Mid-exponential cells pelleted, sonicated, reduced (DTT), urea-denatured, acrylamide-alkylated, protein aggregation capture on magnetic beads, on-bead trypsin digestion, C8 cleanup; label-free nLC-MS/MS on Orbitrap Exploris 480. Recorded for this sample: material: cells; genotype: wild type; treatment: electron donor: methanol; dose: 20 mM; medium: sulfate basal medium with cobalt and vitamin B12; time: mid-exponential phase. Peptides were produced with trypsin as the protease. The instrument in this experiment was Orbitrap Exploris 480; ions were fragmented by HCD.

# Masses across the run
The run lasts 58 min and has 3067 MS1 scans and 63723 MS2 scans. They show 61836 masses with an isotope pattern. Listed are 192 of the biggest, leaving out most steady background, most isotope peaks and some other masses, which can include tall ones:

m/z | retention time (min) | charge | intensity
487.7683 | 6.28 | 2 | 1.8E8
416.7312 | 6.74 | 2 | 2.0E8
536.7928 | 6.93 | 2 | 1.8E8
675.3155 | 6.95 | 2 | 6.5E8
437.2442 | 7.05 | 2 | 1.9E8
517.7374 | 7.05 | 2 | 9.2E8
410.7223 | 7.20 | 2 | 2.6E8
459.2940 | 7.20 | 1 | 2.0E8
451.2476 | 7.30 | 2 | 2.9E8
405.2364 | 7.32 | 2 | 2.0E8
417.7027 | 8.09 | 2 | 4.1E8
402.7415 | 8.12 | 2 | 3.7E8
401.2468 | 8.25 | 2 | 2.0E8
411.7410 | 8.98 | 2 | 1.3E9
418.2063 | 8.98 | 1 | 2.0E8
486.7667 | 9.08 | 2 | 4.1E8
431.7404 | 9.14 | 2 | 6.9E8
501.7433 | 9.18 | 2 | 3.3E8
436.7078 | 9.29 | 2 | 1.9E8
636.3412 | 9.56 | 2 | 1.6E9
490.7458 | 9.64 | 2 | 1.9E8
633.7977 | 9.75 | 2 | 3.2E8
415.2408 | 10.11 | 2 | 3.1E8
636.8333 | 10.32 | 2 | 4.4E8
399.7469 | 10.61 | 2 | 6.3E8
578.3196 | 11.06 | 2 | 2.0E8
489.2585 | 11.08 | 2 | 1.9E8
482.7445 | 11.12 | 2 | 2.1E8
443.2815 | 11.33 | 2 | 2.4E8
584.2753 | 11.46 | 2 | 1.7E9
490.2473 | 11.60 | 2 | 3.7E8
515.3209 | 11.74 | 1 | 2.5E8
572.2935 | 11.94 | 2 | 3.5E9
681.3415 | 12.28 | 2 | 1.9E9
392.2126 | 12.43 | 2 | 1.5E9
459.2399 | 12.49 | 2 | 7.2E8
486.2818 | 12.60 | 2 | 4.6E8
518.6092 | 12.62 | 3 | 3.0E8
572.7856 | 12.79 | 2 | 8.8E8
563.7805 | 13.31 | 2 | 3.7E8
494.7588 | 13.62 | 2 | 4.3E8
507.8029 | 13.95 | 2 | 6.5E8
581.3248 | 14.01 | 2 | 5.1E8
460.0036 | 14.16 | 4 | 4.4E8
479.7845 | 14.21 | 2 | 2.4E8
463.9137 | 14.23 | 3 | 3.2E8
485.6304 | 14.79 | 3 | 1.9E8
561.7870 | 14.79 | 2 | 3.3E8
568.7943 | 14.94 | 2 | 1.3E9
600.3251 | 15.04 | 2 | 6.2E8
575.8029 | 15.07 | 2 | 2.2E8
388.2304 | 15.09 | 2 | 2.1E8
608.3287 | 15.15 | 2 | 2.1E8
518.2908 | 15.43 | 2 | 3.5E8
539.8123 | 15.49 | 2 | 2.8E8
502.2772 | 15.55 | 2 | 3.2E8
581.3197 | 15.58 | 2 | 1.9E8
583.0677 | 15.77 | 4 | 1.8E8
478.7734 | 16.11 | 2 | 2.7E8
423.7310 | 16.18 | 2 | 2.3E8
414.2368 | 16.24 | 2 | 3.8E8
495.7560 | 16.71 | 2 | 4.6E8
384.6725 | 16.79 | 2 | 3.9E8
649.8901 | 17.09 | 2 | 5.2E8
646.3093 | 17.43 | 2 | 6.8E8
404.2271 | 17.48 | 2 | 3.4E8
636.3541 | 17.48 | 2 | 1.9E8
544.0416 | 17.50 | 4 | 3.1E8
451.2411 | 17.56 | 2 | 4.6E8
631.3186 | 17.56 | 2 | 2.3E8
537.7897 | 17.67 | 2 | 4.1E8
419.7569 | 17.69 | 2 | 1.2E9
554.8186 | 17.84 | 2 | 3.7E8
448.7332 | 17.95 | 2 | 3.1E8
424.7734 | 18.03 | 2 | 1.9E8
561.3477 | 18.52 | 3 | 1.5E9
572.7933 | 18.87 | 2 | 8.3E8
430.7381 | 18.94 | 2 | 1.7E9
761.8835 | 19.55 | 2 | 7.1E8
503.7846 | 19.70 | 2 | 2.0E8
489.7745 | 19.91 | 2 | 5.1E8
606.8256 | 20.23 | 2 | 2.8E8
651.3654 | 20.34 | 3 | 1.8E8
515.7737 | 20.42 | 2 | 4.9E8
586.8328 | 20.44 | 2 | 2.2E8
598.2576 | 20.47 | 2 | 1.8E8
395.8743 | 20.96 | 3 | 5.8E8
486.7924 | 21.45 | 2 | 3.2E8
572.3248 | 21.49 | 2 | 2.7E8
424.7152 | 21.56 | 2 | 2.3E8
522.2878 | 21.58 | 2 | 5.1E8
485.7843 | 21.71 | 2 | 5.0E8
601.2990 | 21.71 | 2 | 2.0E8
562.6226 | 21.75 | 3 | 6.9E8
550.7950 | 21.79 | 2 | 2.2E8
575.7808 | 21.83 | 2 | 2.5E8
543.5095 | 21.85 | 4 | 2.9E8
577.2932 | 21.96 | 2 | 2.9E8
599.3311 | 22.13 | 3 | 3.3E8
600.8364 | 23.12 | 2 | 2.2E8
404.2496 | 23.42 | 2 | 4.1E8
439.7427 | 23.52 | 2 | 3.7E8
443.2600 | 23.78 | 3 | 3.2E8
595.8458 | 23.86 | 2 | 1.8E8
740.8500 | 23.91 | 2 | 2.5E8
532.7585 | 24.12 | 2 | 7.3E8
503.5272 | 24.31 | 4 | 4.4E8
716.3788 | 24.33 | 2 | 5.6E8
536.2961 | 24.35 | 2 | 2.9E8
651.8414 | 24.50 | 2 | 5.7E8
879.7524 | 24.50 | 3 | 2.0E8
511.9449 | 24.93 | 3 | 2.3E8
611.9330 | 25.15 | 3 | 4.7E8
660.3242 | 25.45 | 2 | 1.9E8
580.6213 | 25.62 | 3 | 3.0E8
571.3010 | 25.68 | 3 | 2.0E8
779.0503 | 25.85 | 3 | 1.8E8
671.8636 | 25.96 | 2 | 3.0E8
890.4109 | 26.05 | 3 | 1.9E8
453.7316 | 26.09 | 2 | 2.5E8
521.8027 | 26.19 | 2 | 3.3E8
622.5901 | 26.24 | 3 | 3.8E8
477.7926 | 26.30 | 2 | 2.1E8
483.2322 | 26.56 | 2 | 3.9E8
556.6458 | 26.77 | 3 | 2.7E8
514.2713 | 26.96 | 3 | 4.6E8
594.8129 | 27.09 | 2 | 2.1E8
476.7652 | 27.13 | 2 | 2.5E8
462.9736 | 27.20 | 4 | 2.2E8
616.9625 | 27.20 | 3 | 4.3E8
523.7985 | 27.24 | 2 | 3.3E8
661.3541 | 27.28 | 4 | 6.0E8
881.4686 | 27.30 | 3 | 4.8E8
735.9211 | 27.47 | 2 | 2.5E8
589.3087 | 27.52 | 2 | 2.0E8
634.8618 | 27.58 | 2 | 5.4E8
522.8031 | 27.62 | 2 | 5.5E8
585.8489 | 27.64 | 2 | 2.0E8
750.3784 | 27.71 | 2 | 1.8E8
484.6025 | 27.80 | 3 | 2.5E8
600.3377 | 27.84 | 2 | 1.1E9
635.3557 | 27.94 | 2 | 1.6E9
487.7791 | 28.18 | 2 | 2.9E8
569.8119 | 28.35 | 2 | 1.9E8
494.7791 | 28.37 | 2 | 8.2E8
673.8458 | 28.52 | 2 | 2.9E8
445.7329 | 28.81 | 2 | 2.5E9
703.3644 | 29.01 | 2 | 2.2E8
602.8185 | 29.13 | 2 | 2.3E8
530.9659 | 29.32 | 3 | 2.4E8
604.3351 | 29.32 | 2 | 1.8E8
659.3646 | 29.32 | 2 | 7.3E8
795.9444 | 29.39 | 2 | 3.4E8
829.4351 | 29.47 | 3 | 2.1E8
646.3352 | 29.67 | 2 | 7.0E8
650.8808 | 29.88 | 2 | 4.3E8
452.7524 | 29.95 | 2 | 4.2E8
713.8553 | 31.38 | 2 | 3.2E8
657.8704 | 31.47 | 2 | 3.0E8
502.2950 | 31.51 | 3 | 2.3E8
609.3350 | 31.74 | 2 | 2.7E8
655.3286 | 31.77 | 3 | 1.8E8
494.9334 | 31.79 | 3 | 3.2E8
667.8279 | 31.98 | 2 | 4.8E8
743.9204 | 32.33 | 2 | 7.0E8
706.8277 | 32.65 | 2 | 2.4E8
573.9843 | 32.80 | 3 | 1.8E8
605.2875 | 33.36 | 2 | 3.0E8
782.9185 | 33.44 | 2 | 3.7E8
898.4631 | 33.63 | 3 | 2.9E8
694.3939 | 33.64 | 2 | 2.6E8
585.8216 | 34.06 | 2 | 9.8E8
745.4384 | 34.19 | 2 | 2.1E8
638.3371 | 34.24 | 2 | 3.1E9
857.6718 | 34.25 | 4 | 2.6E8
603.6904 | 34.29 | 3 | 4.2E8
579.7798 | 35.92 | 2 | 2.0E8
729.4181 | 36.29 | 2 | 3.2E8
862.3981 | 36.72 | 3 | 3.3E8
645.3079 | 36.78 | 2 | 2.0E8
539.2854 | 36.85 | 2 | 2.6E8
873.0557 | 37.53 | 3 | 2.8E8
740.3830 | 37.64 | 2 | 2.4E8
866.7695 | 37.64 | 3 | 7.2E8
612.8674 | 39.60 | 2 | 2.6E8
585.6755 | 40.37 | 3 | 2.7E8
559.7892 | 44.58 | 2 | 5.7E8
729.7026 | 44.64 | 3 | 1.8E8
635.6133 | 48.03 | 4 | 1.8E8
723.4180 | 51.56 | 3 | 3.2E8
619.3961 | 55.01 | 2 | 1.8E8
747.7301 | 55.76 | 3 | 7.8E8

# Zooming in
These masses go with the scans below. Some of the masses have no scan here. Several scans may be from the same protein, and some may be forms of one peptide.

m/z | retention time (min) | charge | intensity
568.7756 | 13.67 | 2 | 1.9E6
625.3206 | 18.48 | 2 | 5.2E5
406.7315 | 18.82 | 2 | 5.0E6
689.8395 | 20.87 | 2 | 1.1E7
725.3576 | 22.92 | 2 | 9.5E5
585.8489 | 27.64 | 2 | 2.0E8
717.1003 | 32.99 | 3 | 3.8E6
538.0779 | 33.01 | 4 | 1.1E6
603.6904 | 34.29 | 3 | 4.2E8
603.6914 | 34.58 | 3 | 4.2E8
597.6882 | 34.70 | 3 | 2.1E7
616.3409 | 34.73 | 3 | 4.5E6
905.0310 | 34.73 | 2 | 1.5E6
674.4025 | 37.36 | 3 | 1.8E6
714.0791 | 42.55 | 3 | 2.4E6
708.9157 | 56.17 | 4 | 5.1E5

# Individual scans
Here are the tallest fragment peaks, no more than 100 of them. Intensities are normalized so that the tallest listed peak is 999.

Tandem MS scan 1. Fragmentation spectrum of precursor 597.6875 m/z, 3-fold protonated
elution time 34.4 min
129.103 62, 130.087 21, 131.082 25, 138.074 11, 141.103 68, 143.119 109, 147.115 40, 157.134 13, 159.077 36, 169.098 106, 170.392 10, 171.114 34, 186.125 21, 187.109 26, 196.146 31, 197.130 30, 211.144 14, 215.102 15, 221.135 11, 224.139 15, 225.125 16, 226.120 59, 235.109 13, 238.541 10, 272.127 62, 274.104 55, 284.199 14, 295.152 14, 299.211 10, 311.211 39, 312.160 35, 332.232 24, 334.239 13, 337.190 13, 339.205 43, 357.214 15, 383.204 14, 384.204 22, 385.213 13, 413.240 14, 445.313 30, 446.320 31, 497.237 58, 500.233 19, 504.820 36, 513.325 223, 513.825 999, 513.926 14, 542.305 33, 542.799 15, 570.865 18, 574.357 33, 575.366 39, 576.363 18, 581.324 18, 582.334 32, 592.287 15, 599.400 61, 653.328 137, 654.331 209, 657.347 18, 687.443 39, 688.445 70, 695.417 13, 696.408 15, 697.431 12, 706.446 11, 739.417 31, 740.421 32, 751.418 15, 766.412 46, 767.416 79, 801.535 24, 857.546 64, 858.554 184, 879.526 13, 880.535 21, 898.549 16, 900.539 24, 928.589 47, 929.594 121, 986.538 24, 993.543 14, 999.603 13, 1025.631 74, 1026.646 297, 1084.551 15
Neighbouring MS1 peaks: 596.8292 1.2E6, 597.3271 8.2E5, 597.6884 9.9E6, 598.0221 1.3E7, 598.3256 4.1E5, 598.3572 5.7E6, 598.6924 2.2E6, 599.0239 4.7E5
Peak annotations:
m/z 129.103: y1-18
m/z 130.087: y1-17
m/z 147.115: y1
m/z 224.139: b2-18
m/z 225.125: b2-17
m/z 226.120: internal PAG
m/z 284.199: internal GLI
m/z 299.211: internal LGK
m/z 312.160: b3-17
m/z 332.232: y3
m/z 339.205: internal GIPA
m/z 413.240: internal GLIE
m/z 445.313: y4
m/z 497.237: b5
m/z 513.325: y10^2+
m/z 574.357: y5
m/z 653.328: b7
m/z 687.443: y6
m/z 696.408: y14^2+
m/z 766.412: b8
m/z 857.546: y8
m/z 928.589: y9
m/z 1025.631: y10
Match: QLSAD(-18.01)VGIPAGLIELGKK
Confidence in the match: moderate, 75%
Competing matches: QLS(-18.01)ADVGIPAGLIELGKK [very low, 10%]
The site of the modification is ambiguous.

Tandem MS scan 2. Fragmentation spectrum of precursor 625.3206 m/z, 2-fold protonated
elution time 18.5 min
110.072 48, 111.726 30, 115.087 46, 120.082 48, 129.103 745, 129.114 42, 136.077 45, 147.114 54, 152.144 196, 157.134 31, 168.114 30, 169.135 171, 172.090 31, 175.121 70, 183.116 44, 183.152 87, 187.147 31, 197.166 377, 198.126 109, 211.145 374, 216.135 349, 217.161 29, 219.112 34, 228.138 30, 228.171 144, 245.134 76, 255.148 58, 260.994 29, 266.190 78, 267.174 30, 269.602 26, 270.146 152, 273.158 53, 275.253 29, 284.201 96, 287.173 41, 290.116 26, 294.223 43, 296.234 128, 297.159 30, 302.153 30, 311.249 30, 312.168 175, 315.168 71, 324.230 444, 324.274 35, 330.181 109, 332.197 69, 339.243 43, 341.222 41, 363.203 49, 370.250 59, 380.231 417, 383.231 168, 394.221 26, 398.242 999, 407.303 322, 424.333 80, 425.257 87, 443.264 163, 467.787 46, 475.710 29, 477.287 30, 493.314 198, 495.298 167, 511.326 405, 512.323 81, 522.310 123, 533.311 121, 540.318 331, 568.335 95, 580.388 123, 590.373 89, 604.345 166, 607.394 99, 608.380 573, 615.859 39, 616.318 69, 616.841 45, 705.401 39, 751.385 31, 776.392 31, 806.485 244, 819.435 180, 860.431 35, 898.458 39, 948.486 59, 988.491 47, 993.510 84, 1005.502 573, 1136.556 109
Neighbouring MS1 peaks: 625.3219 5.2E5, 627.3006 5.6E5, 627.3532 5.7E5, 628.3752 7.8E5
Peak annotations:
m/z 129.114: imm(R)
m/z 175.121: y1
m/z 245.134: b2
m/z 302.153: b3
m/z 363.203: y3
m/z 533.311: y5
m/z 604.345: y6
m/z 616.318: precursor-18^2+
m/z 705.401: y7
m/z 819.435: y8
m/z 948.486: y9
m/z 988.491: y10-17
m/z 1005.502: y10
m/z 1136.556: y11
Match: IMGENTAGLSTR
Confidence in the match: high, 90%

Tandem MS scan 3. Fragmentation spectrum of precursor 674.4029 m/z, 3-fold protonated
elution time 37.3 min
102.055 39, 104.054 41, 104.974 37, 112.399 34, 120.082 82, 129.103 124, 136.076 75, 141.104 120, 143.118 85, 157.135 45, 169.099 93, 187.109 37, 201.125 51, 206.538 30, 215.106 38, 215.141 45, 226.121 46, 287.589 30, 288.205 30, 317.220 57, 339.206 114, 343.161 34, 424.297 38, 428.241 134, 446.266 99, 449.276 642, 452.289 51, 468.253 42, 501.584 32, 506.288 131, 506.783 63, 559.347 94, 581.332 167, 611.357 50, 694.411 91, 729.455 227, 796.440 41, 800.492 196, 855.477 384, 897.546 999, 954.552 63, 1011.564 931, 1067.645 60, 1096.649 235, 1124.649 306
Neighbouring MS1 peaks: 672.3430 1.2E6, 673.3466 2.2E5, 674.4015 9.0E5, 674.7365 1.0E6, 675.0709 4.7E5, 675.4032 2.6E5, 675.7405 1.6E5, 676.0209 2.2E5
Peak annotations:
m/z 102.055: imm(E)
m/z 129.103: y1-18
m/z 141.104: internal PA-28
m/z 157.135: a2
m/z 169.099: internal PA
m/z 187.109: y2-17
m/z 201.125: internal LS
m/z 215.106: internal DV
m/z 226.121: internal PAG
m/z 317.220: y3
m/z 339.206: internal GIPA
m/z 343.161: internal ADVG
m/z 428.241: b8^2+
m/z 446.266: y4
m/z 449.276: y9^2+
m/z 452.289: internal PAGLI
m/z 506.288: b10^2+
m/z 559.347: y5
m/z 581.332: internal PAGLIE
m/z 611.357: b12^2+
m/z 729.455: y7
m/z 800.492: y8
m/z 855.477: b8
m/z 897.546: y9
m/z 954.552: b9
m/z 1011.564: b10
m/z 1067.645: y11
m/z 1096.649: a11
m/z 1124.649: b11
Match: AIRQLSADVGIPAGLIELGK
Confidence in the match: high, 90%

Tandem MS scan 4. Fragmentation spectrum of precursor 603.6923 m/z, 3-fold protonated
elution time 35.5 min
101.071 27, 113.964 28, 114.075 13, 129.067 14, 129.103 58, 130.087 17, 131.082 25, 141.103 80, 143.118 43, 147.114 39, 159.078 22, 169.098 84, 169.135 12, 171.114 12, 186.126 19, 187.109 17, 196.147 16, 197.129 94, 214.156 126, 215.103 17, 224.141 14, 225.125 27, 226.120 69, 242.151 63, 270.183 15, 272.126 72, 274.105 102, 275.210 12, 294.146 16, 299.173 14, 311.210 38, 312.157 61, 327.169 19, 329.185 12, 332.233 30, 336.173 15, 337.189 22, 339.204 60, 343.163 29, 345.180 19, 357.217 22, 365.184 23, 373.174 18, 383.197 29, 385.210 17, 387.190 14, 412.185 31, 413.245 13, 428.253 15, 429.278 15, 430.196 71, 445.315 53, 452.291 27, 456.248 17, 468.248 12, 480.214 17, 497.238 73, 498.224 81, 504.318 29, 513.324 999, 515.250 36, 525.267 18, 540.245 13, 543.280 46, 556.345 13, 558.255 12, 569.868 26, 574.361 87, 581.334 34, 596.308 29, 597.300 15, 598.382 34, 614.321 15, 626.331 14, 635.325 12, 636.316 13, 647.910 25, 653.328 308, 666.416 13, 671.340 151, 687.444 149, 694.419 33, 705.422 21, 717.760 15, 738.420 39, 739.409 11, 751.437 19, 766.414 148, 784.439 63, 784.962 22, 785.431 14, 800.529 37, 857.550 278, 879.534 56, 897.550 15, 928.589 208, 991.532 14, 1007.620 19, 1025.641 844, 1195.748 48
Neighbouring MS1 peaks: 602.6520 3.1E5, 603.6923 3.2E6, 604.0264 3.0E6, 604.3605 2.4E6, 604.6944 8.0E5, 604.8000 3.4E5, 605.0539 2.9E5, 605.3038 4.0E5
Peak annotations:
m/z 101.071: a1
m/z 129.067: internal AG
m/z 129.103: y1-18
m/z 130.087: y1-17
m/z 131.082: internal SA-28
m/z 141.103: internal PA-28
m/z 143.118: internal GI-28
m/z 147.114: y1
m/z 159.078: internal SA
m/z 169.098: internal PA
m/z 171.114: internal GI
m/z 186.126: internal GK
m/z 187.109: internal DV-28
m/z 214.156: a2
m/z 215.103: internal DV
m/z 224.141: b2-18
m/z 225.125: b2-17
m/z 226.120: internal PAG
m/z 242.151: b2
m/z 270.183: internal VGI
m/z 272.126: internal DVG
m/z 274.105: internal SAD
m/z 275.210: y2
m/z 312.157: b3-17
m/z 329.185: b3
m/z 332.233: y3
m/z 339.204: internal GIPA
m/z 343.163: internal ADVG
m/z 373.174: internal SADV
m/z 383.197: b4-17
m/z 385.210: internal DVGI
m/z 387.190: internal LSAD
m/z 413.245: internal GLIE
m/z 428.253: internal ELGK
m/z 429.278: y8^2+
m/z 445.315: y4
m/z 452.291: internal PAGLI
m/z 497.238: b5-18
m/z 498.224: b5-17
m/z 504.318: y10-18^2+
m/z 513.324: y10^2+
m/z 515.250: b5
m/z 556.345: y5-18
m/z 569.868: y11^2+
m/z 574.361: y5
m/z 581.334: internal PAGLIE
m/z 596.308: b6-18
m/z 597.300: b6-17
m/z 598.382: y12^2+
m/z 614.321: b6
m/z 647.910: y13^2+
m/z 653.328: b7-18
m/z 671.340: b7
m/z 687.444: y6
m/z 705.422: y14^2+
m/z 766.414: b8-18
m/z 800.529: y7
m/z 857.550: y8
m/z 928.589: y9
m/z 991.532: b11-18
m/z 1007.620: y10-18
m/z 1025.641: y10
m/z 1195.748: y12
Match: QLSADVGIPAGLIELGKK
Confidence in the match: very high, 99%

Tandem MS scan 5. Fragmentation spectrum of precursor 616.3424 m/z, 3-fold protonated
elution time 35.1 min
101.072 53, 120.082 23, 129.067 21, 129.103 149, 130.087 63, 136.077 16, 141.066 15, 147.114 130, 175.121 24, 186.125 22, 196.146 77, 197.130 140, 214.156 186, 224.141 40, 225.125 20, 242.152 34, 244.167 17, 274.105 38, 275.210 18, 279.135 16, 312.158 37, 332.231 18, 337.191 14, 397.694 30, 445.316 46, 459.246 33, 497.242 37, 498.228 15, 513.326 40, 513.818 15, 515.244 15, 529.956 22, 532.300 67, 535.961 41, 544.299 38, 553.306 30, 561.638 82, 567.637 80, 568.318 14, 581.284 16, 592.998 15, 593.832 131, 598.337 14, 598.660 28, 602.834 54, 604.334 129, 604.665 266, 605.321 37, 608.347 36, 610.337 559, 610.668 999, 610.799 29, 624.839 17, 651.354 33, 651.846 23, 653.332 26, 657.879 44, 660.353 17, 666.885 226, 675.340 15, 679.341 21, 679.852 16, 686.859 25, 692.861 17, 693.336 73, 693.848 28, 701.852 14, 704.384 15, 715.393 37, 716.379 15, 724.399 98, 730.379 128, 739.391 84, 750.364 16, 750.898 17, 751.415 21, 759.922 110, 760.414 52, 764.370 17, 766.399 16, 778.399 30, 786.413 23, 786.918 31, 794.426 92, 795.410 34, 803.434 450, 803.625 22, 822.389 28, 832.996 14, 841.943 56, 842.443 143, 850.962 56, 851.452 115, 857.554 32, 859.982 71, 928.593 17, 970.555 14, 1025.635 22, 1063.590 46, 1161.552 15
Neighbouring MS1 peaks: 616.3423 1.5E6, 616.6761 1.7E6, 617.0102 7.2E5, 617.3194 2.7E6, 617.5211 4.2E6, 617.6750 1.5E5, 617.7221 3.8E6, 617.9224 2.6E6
Peak annotations: none made
Match: none found

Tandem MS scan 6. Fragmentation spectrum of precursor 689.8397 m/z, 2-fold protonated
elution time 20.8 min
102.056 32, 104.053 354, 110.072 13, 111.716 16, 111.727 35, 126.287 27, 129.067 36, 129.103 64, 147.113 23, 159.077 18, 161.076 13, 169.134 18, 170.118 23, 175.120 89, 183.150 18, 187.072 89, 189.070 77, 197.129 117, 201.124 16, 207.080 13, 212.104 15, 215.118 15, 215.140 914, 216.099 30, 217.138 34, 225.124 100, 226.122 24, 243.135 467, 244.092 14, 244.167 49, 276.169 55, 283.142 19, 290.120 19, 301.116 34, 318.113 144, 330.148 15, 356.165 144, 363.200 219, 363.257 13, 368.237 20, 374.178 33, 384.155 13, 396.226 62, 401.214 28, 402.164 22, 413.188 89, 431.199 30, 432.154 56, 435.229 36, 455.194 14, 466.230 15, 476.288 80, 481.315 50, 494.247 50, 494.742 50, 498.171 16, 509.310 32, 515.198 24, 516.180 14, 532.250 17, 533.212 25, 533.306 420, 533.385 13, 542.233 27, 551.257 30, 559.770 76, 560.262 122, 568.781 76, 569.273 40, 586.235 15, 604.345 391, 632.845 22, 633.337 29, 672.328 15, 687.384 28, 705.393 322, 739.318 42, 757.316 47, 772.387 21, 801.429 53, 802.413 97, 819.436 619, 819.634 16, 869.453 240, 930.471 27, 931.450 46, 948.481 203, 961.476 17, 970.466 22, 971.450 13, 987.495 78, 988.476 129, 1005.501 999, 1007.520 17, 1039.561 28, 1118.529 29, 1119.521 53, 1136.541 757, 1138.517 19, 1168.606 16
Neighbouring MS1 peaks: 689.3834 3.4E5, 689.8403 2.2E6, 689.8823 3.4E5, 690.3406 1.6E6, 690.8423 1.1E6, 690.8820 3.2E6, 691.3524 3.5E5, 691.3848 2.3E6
Against scan 2, the neutral mass is about 129.04 Da heavier. Recurring here: that scan's y3, y5, y6, y7, y8, y9, y10 and y11. Moved by the same mass: that scan's b2 to 374.178 (b3 here), b3 to 431.199 (b4 here).
Peak annotations:
m/z 102.056: a1
m/z 104.053: imm(M)
m/z 129.067: internal AG
m/z 159.077: internal GE-28
m/z 161.076: internal MG-28
m/z 175.120: y1
m/z 187.072: internal GE
m/z 189.070: internal MG
m/z 201.124: internal LS
m/z 215.140: a2
m/z 216.099: internal NT
m/z 225.124: b2-18
m/z 243.135: b2
m/z 244.092: internal EN
m/z 276.169: y2
m/z 301.116: internal GEN
m/z 318.113: internal MGE
m/z 356.165: b3-18
m/z 363.200: y3
m/z 374.178: b3
m/z 401.214: y8-18^2+
m/z 402.164: internal GENT
m/z 413.188: b4-18
m/z 431.199: b4
m/z 432.154: internal MGEN
m/z 466.230: y9-17^2+
m/z 476.288: y4
m/z 494.247: y10-18^2+
m/z 494.742: y10-17^2+
m/z 533.306: y5
m/z 542.233: b5-18
m/z 559.770: y11-18^2+
m/z 560.262: y11-17^2+
m/z 604.345: y6
m/z 687.384: y7-18
m/z 705.393: y7
m/z 757.316: b7-18
m/z 801.429: y8-18
m/z 802.413: y8-17
m/z 819.436: y8
m/z 930.471: y9-18
m/z 931.450: y9-17
m/z 948.481: y9
m/z 987.495: y10-18
m/z 988.476: y10-17
m/z 1005.501: y10
m/z 1118.529: y11-18
m/z 1119.521: y11-17
m/z 1136.541: y11
Match: EIMGENTAGLSTR
Confidence in the match: very high, 99%

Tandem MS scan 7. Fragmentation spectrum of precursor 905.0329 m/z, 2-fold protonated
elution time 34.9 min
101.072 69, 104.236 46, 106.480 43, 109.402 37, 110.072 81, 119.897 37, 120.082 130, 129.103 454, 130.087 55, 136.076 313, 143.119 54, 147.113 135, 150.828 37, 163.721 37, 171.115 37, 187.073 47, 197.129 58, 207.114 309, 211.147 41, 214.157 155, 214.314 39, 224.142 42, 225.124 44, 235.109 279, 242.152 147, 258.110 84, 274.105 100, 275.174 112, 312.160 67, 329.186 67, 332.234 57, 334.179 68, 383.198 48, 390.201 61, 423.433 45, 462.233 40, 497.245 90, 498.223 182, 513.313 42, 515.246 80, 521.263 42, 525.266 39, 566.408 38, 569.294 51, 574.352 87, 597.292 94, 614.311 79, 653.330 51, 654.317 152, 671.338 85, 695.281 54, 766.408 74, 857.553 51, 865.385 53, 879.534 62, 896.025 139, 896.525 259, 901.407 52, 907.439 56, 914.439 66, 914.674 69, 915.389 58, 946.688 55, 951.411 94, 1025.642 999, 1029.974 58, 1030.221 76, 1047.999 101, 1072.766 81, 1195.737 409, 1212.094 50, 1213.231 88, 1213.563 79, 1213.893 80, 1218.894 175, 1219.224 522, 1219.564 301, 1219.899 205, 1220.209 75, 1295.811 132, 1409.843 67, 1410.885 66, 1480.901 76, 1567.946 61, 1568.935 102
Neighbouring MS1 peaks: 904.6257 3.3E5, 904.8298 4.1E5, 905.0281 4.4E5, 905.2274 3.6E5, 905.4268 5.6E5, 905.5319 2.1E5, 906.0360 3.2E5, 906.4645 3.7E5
Same neutral mass as scan 4, in a different charge state. Shared peaks include that scan's b7, y1, y3, y5, y8, y10, y10^2+ and y12.
Peak annotations:
m/z 101.072: a1
m/z 129.103: y1-18
m/z 130.087: y1-17
m/z 143.119: internal GI-28
m/z 147.113: y1
m/z 171.115: internal GI
m/z 187.073: internal AD
m/z 211.147: internal IP
m/z 214.157: a2
m/z 224.142: b2-18
m/z 225.124: b2-17
m/z 242.152: b2
m/z 274.105: internal SAD
m/z 312.160: b3-17
m/z 329.186: b3
m/z 332.234: y3
m/z 383.198: b4-17
m/z 497.245: b5-18
m/z 498.223: b5-17
m/z 513.313: y10^2+
m/z 515.246: b5
m/z 574.352: y5
m/z 597.292: b6-17
m/z 614.311: b6
m/z 653.330: b7-18
m/z 654.317: b7-17
m/z 671.338: b7
m/z 766.408: b8-18
m/z 857.553: y8
m/z 896.025: precursor-18^2+
m/z 896.525: precursor-17^2+
m/z 1025.642: y10
m/z 1195.737: y12
m/z 1409.843: y14
m/z 1480.901: y15
Match: QLSADVGIPAGLIELGKK
Confidence in the match: very high, 99%

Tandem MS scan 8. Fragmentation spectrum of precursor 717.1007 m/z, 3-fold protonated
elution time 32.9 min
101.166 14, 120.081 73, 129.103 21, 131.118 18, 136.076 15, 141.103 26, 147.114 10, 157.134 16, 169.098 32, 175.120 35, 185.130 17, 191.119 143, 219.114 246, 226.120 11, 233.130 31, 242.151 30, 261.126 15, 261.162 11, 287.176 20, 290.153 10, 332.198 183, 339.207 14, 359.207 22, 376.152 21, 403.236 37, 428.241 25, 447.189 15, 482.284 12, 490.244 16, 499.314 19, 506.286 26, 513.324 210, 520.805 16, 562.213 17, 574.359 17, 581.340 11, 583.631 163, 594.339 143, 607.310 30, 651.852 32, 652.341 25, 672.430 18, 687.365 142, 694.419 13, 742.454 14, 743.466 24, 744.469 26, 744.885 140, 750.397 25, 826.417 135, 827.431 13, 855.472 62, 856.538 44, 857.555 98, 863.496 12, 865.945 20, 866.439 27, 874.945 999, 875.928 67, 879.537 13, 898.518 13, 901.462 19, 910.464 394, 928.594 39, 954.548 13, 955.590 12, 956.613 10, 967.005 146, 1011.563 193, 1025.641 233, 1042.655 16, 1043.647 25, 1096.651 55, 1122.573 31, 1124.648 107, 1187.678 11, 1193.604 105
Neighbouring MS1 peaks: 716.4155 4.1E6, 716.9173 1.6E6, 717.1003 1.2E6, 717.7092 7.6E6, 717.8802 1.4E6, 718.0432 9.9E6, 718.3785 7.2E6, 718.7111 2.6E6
Compared with scan 3, this peptide measures about 128.09 Da heavier. The peaks in common include that scan's b8, b8^2+, b9, b10, b10^2+ and b11. Moved by the same mass, divided by the ion's charge: scan 3's y4 to 574.359 (y5 here), y7 to 857.555 (y8 here), y8 to 928.594 (y9 here), y9 to 1025.641 (y10 here), y9^2+ to 513.324 (y10^2+ here).
Peak annotations:
m/z 129.103: y1-18
m/z 147.114: y1
m/z 157.134: a2
m/z 185.130: b2
m/z 226.120: internal PAG
m/z 242.151: internal AGL
m/z 339.207: internal GIPA
m/z 428.241: b8^2+
m/z 506.286: b10^2+
m/z 513.324: y10^2+
m/z 574.359: y5
m/z 855.472: b8
m/z 857.555: y8
m/z 928.594: y9
m/z 954.548: b9
m/z 1011.563: b10
m/z 1025.641: y10
m/z 1096.651: a11
m/z 1124.648: b11
Match: AIRQLSADVGIPAGLIELGKK
Confidence in the match: high, 90%
Probable co-eluting peptide: AFIAPYDADFAAAATGVPARR, charge 3, m/z 717.71; its peaks: y1 175.120, b2 219.114, b3 332.198, b4 403.236, y4 499.314, y12 1187.678

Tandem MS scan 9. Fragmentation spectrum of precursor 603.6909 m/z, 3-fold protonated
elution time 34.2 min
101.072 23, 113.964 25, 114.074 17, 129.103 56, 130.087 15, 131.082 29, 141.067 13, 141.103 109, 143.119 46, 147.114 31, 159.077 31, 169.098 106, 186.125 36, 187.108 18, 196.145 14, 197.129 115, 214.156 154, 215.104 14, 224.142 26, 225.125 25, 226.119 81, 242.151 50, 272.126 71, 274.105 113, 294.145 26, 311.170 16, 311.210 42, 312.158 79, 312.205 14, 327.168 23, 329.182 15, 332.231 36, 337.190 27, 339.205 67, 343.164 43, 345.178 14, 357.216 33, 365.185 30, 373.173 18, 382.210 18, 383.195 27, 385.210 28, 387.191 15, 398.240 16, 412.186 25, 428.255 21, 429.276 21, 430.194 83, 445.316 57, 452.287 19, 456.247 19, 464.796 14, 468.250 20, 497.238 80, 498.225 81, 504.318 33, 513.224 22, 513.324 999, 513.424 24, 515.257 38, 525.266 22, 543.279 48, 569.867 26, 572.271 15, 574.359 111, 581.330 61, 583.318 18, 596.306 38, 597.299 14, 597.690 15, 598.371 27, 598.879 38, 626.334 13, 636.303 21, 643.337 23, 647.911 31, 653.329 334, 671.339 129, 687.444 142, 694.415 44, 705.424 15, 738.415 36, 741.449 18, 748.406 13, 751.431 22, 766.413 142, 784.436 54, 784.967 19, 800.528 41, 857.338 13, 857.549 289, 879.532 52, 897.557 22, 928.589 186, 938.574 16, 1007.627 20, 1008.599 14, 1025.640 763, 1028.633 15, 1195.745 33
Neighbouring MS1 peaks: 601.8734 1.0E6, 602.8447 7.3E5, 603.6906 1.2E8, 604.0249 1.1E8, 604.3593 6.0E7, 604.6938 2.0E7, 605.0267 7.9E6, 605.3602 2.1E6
Same neutral mass as scan 7, at another charge. The peaks in common include that scan's b7, y1, y3, y5, y8, y10, y10^2+ and y12.
Peak annotations:
m/z 101.072: a1
m/z 129.103: y1-18
m/z 130.087: y1-17
m/z 131.082: internal SA-28
m/z 141.067: internal SA-18
m/z 141.103: internal PA-28
m/z 147.114: y1
m/z 159.077: internal SA
m/z 169.098: internal PA
m/z 186.125: internal GK
m/z 187.108: internal DV-28
m/z 214.156: a2
m/z 215.104: internal DV
m/z 224.142: b2-18
m/z 225.125: b2-17
m/z 226.119: internal PAG
m/z 242.151: b2
m/z 272.126: internal DVG
m/z 274.105: internal SAD
m/z 311.170: b3-18
m/z 312.158: b3-17
m/z 329.182: b3
m/z 332.231: y3
m/z 339.205: internal GIPA
m/z 343.164: internal ADVG
m/z 373.173: internal SADV
m/z 382.210: b4-18
m/z 383.195: b4-17
m/z 385.210: internal DVGI
m/z 387.191: internal LSAD
m/z 428.255: internal ELGK
m/z 429.276: y8^2+
m/z 445.316: y4
m/z 452.287: internal PAGLI
m/z 464.796: y9^2+
m/z 497.238: b5-18
m/z 498.225: b5-17
m/z 504.318: y10-18^2+
m/z 513.324: y10^2+
m/z 569.867: y11^2+
m/z 574.359: y5
m/z 581.330: internal PAGLIE
m/z 596.306: b6-18
m/z 597.690: precursor-18^3+
m/z 598.371: y12^2+
m/z 647.911: y13^2+
m/z 653.329: b7-18
m/z 671.339: b7
m/z 687.444: y6
m/z 705.424: y14^2+
m/z 766.413: b8-18
m/z 800.528: y7
m/z 857.549: y8
m/z 928.589: y9
m/z 1007.627: y10-18
m/z 1025.640: y10
m/z 1195.745: y12
Match: QLSADVGIPAGLIELGKK
Confidence in the match: very high, 99%

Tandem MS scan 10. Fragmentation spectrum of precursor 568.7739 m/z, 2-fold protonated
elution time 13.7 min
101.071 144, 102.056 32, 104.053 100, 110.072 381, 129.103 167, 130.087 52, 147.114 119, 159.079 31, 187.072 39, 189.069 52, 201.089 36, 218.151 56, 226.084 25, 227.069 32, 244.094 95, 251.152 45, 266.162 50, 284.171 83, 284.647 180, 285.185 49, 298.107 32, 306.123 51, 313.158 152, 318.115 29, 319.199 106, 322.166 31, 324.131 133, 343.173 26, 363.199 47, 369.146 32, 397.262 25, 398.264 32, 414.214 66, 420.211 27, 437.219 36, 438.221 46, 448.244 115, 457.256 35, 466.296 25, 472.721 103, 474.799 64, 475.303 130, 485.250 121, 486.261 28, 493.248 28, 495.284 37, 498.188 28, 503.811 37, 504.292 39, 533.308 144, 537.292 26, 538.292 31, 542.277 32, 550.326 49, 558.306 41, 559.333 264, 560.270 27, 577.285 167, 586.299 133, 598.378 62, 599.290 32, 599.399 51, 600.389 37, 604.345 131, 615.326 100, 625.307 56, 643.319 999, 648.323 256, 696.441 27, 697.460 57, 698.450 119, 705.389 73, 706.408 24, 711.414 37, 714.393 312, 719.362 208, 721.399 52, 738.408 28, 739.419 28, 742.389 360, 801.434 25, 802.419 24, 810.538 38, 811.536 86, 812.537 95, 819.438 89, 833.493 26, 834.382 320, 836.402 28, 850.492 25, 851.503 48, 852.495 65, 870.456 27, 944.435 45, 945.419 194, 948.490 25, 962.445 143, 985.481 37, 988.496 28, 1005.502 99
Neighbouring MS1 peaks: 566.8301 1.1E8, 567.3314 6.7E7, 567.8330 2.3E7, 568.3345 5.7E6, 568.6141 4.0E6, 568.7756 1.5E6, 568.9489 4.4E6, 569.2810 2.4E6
Against scan 2, this peptide measures about 113.09 Da lighter. The peaks in common include that scan's y3, y5, y6, y7, y8, y9 and y10.
Peak annotations:
m/z 102.056: imm(E)
m/z 104.053: imm(M)
m/z 189.069: b2
m/z 318.115: b3
m/z 363.199: y3
m/z 533.308: y5
m/z 560.270: precursor-17^2+
m/z 604.345: y6
m/z 705.389: y7
m/z 801.434: y8-18
m/z 802.419: y8-17
m/z 819.438: y8
m/z 944.435: b10-18
m/z 945.419: b10-17
m/z 948.490: y9
m/z 962.445: b10
m/z 1005.502: y10
Match: MGENTAGLSTR
Confidence in the match: high, 90%

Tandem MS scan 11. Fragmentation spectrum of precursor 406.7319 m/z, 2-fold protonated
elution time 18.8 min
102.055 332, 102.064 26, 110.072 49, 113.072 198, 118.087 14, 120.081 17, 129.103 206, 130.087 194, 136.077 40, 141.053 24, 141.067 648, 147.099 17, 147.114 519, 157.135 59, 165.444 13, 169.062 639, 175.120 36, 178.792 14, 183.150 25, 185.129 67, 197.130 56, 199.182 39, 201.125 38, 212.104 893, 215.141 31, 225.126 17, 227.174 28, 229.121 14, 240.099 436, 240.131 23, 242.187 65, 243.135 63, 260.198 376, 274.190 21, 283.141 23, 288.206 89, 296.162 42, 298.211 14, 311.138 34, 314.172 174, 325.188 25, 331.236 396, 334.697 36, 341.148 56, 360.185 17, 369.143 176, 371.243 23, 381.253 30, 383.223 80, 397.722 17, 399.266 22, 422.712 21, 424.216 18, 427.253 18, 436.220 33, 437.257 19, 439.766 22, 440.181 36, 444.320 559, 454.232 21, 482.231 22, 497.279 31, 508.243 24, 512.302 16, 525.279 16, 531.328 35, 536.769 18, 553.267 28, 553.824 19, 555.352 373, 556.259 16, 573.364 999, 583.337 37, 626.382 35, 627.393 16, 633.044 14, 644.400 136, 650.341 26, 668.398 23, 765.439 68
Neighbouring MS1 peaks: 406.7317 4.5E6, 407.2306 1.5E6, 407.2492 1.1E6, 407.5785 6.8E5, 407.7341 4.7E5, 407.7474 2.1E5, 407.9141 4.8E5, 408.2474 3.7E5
Peak annotations:
m/z 102.055: imm(E)
m/z 129.103: y1-18
m/z 130.087: y1-17
m/z 141.067: a2
m/z 147.114: y1
m/z 157.135: internal LA-28
m/z 169.062: b2
m/z 185.129: internal LA
m/z 212.104: a3
m/z 215.141: internal EL-28
m/z 225.126: internal EL-18
m/z 240.099: b3
m/z 242.187: y2-18
m/z 243.135: internal EL
m/z 260.198: y2
m/z 296.162: internal AEL-18
m/z 298.211: internal LAL
m/z 314.172: internal AEL
m/z 331.236: y3
m/z 341.148: a4
m/z 369.143: b4
m/z 397.722: precursor-18^2+
m/z 444.320: y4
m/z 454.232: a5
m/z 482.231: b5
m/z 553.267: b6
m/z 555.352: y5-18
m/z 573.364: y5
m/z 644.400: y6
Match: D(-18.01)AAELALK
Confidence in the match: high, 90%

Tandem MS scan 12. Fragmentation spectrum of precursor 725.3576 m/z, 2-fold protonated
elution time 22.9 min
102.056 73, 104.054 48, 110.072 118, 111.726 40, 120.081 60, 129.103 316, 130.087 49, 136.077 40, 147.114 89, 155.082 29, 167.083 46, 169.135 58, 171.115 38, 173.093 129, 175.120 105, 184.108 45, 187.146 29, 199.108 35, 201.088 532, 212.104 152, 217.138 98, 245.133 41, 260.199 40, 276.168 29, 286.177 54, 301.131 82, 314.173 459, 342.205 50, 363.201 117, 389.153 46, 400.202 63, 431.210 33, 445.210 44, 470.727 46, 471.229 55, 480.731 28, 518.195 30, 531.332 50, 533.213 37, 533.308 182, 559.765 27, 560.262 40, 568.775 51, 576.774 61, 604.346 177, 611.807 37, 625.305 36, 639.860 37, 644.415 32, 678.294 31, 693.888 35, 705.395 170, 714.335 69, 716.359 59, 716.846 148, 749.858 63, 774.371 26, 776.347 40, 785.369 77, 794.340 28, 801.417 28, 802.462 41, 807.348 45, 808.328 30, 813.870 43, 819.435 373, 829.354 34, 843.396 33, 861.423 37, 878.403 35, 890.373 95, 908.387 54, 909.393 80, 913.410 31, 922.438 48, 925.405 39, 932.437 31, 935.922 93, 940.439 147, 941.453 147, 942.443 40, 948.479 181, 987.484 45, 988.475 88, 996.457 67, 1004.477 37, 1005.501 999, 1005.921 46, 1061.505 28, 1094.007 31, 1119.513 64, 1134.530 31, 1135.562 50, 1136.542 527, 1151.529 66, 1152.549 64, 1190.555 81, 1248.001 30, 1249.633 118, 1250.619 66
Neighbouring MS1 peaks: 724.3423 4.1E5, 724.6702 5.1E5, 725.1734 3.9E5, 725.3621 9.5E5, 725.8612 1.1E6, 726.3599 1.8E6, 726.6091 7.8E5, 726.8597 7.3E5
Relative to scan 6, this peptide measures about 71.04 Da heavier. Shared peaks include scan 6's y3, y5, y6, y7, y8, y9, y10 and y11. Moved by the same mass: that scan's b2 to 314.173 (b3 here), b3 to 445.210 (b4 here).
Peak annotations:
m/z 102.056: imm(E)
m/z 104.054: imm(M)
m/z 171.115: internal GL
m/z 173.093: a2
m/z 175.120: y1
m/z 201.088: b2
m/z 217.138: internal IM-28
m/z 245.133: internal IM
m/z 276.168: y2
m/z 286.177: a3
m/z 314.173: b3
m/z 363.201: y3
m/z 445.210: b4
m/z 533.308: y5
m/z 559.765: y11-18^2+
m/z 560.262: y11-17^2+
m/z 568.775: y11^2+
m/z 604.346: y6
m/z 705.395: y7
m/z 716.359: precursor-18^2+
m/z 716.846: precursor-17^2+
m/z 819.435: y8
m/z 948.479: y9
m/z 987.484: y10-18
m/z 988.475: y10-17
m/z 1005.501: y10
m/z 1119.513: y11-17
m/z 1136.542: y11
m/z 1249.633: y12
Match: AEIMGENTAGLSTR
Confidence in the match: very high, 99%

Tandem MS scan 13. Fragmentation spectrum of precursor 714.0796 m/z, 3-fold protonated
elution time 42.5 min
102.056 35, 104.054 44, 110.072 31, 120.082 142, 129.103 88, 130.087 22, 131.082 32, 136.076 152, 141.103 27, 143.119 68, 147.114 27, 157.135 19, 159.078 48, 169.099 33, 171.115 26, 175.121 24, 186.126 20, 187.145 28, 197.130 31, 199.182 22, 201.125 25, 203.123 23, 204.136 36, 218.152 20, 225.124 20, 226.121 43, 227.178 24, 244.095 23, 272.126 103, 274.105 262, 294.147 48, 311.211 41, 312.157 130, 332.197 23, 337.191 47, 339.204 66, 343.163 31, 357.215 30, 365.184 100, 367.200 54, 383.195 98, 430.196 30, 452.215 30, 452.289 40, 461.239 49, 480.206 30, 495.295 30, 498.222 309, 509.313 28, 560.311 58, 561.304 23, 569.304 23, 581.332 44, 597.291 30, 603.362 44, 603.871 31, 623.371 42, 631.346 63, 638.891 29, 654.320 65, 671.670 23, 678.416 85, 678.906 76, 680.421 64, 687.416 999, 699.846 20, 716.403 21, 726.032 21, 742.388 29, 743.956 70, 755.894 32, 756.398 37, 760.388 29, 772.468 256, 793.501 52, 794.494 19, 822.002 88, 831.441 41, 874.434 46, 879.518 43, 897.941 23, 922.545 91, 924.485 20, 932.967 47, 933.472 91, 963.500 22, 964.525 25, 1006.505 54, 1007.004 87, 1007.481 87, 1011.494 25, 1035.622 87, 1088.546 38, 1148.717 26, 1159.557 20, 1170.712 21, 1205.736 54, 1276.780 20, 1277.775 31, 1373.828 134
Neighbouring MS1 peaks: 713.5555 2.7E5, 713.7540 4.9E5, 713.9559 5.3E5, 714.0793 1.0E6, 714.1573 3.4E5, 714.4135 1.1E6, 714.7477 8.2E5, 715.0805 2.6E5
Peak annotations:
m/z 102.056: imm(E)
m/z 129.103: y1-18
m/z 130.087: y1-17
m/z 131.082: internal SA-28
m/z 136.076: imm(Y)
m/z 141.103: internal PA-28
m/z 143.119: internal GI-28
m/z 147.114: y1
m/z 159.078: internal SA
m/z 169.099: internal PA
m/z 171.115: internal GI
m/z 186.126: y2-18
m/z 197.130: a2
m/z 199.182: internal LI-28
m/z 201.125: internal LS
m/z 204.136: y2
m/z 225.124: b2
m/z 226.121: internal PAG
m/z 227.178: internal LI
m/z 272.126: internal DVG
m/z 274.105: internal SAD
m/z 294.147: b3-18
m/z 312.157: b3
m/z 332.197: y6-17^2+
m/z 339.204: internal GIPA
m/z 343.163: internal ADVG
m/z 365.184: b4-18
m/z 367.200: y3
m/z 383.195: b4
m/z 452.289: internal PAGLI
m/z 480.206: b5-18
m/z 495.295: y4
m/z 498.222: b5
m/z 509.313: y9-18^2+
m/z 581.332: internal PAGLIE
m/z 597.291: b6
m/z 603.362: y11^2+
m/z 638.891: y12^2+
m/z 654.320: b7
m/z 678.416: y13-18^2+
m/z 678.906: y13-17^2+
m/z 680.421: y6
m/z 687.416: y13^2+
m/z 743.956: y14^2+
m/z 772.468: y15^2+
m/z 793.501: y7
m/z 822.002: y16^2+
m/z 879.518: y17^2+
m/z 922.545: y8
m/z 1035.622: y9
m/z 1148.717: y10
m/z 1205.736: y11
m/z 1276.780: y12
m/z 1277.775: y12 isotope
m/z 1373.828: y13
Match: (-17.03)-QLSADVGIPAGLIELGKKYGK
Confidence in the match: very high, 99%
Probable co-eluting peptide: GFREIIDGKHDELPEGAFYMVGDINEAVENAK, charge 5, m/z 713.55; its peaks: y2 218.152, y4 461.239, y5 560.311, y6 631.346, y7 760.388, b7 831.441, y8 874.434

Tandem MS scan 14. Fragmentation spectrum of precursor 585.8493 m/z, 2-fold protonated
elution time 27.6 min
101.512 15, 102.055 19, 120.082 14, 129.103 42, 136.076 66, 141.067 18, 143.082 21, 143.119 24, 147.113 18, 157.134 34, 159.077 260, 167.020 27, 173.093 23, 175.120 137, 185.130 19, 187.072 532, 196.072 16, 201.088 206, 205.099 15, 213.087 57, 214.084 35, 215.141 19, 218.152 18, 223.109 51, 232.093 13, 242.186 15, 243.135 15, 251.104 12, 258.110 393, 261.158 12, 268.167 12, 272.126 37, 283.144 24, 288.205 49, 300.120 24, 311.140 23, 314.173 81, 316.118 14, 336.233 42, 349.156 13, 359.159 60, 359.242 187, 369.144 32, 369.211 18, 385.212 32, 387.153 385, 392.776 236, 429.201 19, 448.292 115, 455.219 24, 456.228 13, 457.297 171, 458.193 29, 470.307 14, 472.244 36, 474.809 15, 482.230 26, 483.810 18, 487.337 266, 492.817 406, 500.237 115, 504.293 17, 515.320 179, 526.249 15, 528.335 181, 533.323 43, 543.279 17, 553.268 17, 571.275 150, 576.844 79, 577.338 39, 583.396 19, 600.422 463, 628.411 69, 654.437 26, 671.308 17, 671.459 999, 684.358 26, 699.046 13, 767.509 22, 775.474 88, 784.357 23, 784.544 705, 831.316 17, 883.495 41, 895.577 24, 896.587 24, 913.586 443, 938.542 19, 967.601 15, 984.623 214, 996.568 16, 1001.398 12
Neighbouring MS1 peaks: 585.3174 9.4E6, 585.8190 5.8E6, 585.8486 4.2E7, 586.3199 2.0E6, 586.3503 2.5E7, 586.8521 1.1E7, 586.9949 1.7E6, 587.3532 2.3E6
Peak annotations:
m/z 102.055: imm(E)
m/z 143.082: internal AA
m/z 157.134: internal LA-28
m/z 159.077: a2
m/z 173.093: internal AE-28
m/z 175.120: y1
m/z 185.130: internal LA
m/z 187.072: b2
m/z 201.088: internal AE
m/z 215.141: internal EL-28
m/z 242.186: internal LK
m/z 243.135: internal EL
m/z 258.110: b3
m/z 272.126: internal AAE
m/z 288.205: y2
m/z 314.173: internal AEL
m/z 336.233: y6^2+
m/z 359.159: a4
m/z 359.242: y3
m/z 369.144: b4-18
m/z 385.212: internal AAEL
m/z 387.153: b4
m/z 392.776: y7^2+
m/z 448.292: y8-18^2+
m/z 457.297: y8^2+
m/z 470.307: y4-17
m/z 472.244: a5
m/z 482.230: b5-18
m/z 483.810: y9-18^2+
m/z 487.337: y4
m/z 492.817: y9^2+
m/z 500.237: b5
m/z 528.335: y10^2+
m/z 543.279: a6
m/z 553.268: b6-18
m/z 571.275: b6
m/z 576.844: precursor-18^2+
m/z 577.338: precursor-17^2+
m/z 583.396: y5-17
m/z 600.422: y5
m/z 654.437: y6-17
m/z 671.459: y6
m/z 684.358: b7
m/z 784.544: y7
m/z 883.495: b9
m/z 895.577: y8-18
m/z 896.587: y8-18 isotope
m/z 913.586: y8
m/z 967.601: y9-17
m/z 984.623: y9
m/z 996.568: b10
Match: DAAELALKAIR
Confidence in the match: very high, 99%

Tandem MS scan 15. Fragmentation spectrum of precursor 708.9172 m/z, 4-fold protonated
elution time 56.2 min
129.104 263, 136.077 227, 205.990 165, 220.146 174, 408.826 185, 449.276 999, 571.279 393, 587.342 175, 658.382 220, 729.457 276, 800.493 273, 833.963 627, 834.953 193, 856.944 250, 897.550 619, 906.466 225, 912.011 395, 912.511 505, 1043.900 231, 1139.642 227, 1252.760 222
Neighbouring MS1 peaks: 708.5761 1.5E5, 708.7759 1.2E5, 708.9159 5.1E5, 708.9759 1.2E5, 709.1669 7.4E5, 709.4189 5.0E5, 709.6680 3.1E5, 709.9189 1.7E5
Against scan 3, this peptide measures about 811.45 Da heavier. The peaks in common include that scan's y7, y8, y9 and y9^2+. Moved by the same mass, divided by the ion's charge: scan 3's b8^2+ to 833.963 (b16^2+ here), b10^2+ to 912.011 (b18^2+ here).
Peak annotations:
m/z 129.104: y1-18
m/z 449.276: y9^2+
m/z 571.279: b6
m/z 729.457: y7
m/z 800.493: y8
m/z 833.963: b16^2+
m/z 897.550: y9
m/z 912.011: b18^2+
m/z 912.511: b18^2+ isotope
Match: DAAELALKAIRQLSADVGIPAGLIELGK
Confidence in the match: low, 60%

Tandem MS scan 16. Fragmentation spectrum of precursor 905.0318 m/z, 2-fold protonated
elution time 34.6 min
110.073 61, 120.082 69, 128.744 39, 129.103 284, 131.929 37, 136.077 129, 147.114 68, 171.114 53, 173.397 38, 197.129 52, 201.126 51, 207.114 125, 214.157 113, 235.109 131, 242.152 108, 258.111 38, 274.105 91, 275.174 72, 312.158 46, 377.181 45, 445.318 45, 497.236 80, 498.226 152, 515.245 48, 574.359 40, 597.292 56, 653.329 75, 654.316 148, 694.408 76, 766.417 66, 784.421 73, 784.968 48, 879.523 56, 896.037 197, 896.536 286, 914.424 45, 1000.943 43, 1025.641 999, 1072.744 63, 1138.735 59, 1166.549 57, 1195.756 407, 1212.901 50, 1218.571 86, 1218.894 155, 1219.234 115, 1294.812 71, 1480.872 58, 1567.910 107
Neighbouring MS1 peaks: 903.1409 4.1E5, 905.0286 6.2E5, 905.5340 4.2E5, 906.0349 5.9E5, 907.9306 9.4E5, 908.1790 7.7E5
The same neutral mass as scan 9, in a different charge state and at about the same time. Shared peaks include scan 9's b2, y1, y4, y5, y10 and y12.
Peak annotations:
m/z 129.103: y1-18
m/z 147.114: y1
m/z 171.114: internal GI
m/z 201.126: internal LS
m/z 214.157: a2
m/z 242.152: b2
m/z 274.105: internal SAD
m/z 312.158: b3-17
m/z 445.318: y4
m/z 497.236: b5-18
m/z 498.226: b5-17
m/z 515.245: b5
m/z 574.359: y5
m/z 597.292: b6-17
m/z 653.329: b7-18
m/z 654.316: b7-17
m/z 766.417: b8-18
m/z 784.421: b8
m/z 896.037: precursor-18^2+
m/z 896.536: precursor-17^2+
m/z 1025.641: y10
m/z 1138.735: y11
m/z 1195.756: y12
m/z 1294.812: y13
m/z 1480.872: y15
m/z 1567.910: y16
Match: QLSADVGIPAGLIELGKK
Confidence in the match: very high, 99%

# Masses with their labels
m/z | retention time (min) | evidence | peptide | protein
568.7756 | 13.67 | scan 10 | MGENTAGLSTR | L-threonine dehydrogenase (A0A4P6HFU0)
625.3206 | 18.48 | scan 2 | IMGENTAGLSTR | L-threonine dehydrogenase (A0A4P6HFU0)
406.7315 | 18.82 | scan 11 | D(-18.01)AAELALK | L-threonine dehydrogenase (A0A4P6HFU0)
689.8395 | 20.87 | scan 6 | EIMGENTAGLSTR | L-threonine dehydrogenase (A0A4P6HFU0)
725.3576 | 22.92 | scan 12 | AEIMGENTAGLSTR | L-threonine dehydrogenase (A0A4P6HFU0)
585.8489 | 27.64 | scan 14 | DAAELALKAIR | L-threonine dehydrogenase (A0A4P6HFU0)
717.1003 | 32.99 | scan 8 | AIRQLSADVGIPAGLIELGKK | L-threonine dehydrogenase (A0A4P6HFU0)
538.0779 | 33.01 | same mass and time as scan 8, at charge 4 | AIRQLSADVGIPAGLIELGKK | L-threonine dehydrogenase (A0A4P6HFU0)
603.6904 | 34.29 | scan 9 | QLSADVGIPAGLIELGKK | L-threonine dehydrogenase (A0A4P6HFU0)
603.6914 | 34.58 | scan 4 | QLSADVGIPAGLIELGKK | L-threonine dehydrogenase (A0A4P6HFU0)
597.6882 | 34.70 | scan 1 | QLSAD(-18.01)VGIPAGLIELGKK (site uncertain) | L-threonine dehydrogenase (A0A4P6HFU0)
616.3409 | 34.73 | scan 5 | unknown | -
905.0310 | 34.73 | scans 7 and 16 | QLSADVGIPAGLIELGKK | L-threonine dehydrogenase (A0A4P6HFU0)
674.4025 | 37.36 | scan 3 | AIRQLSADVGIPAGLIELGK | L-threonine dehydrogenase (A0A4P6HFU0)
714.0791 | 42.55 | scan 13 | (-17.03)-QLSADVGIPAGLIELGKKYGK | L-threonine dehydrogenase (A0A4P6HFU0)
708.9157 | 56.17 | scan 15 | DAAELALKAIRQLSADVGIPAGLIELGK (uncertain) | L-threonine dehydrogenase (A0A4P6HFU0), if the peptide is right

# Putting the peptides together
- Scans 1, 2, 3, 4, 6, 7, 8, 9, 10, 11, 12, 13, 14 and 16: 10 peptides of L-threonine dehydrogenase (C3Y92_00550, A0A4P6HFU0, Solidesulfovibrio carbinolicus). These scans cover residues 308-353 of its 393 residues. Scan 15 may belong here too.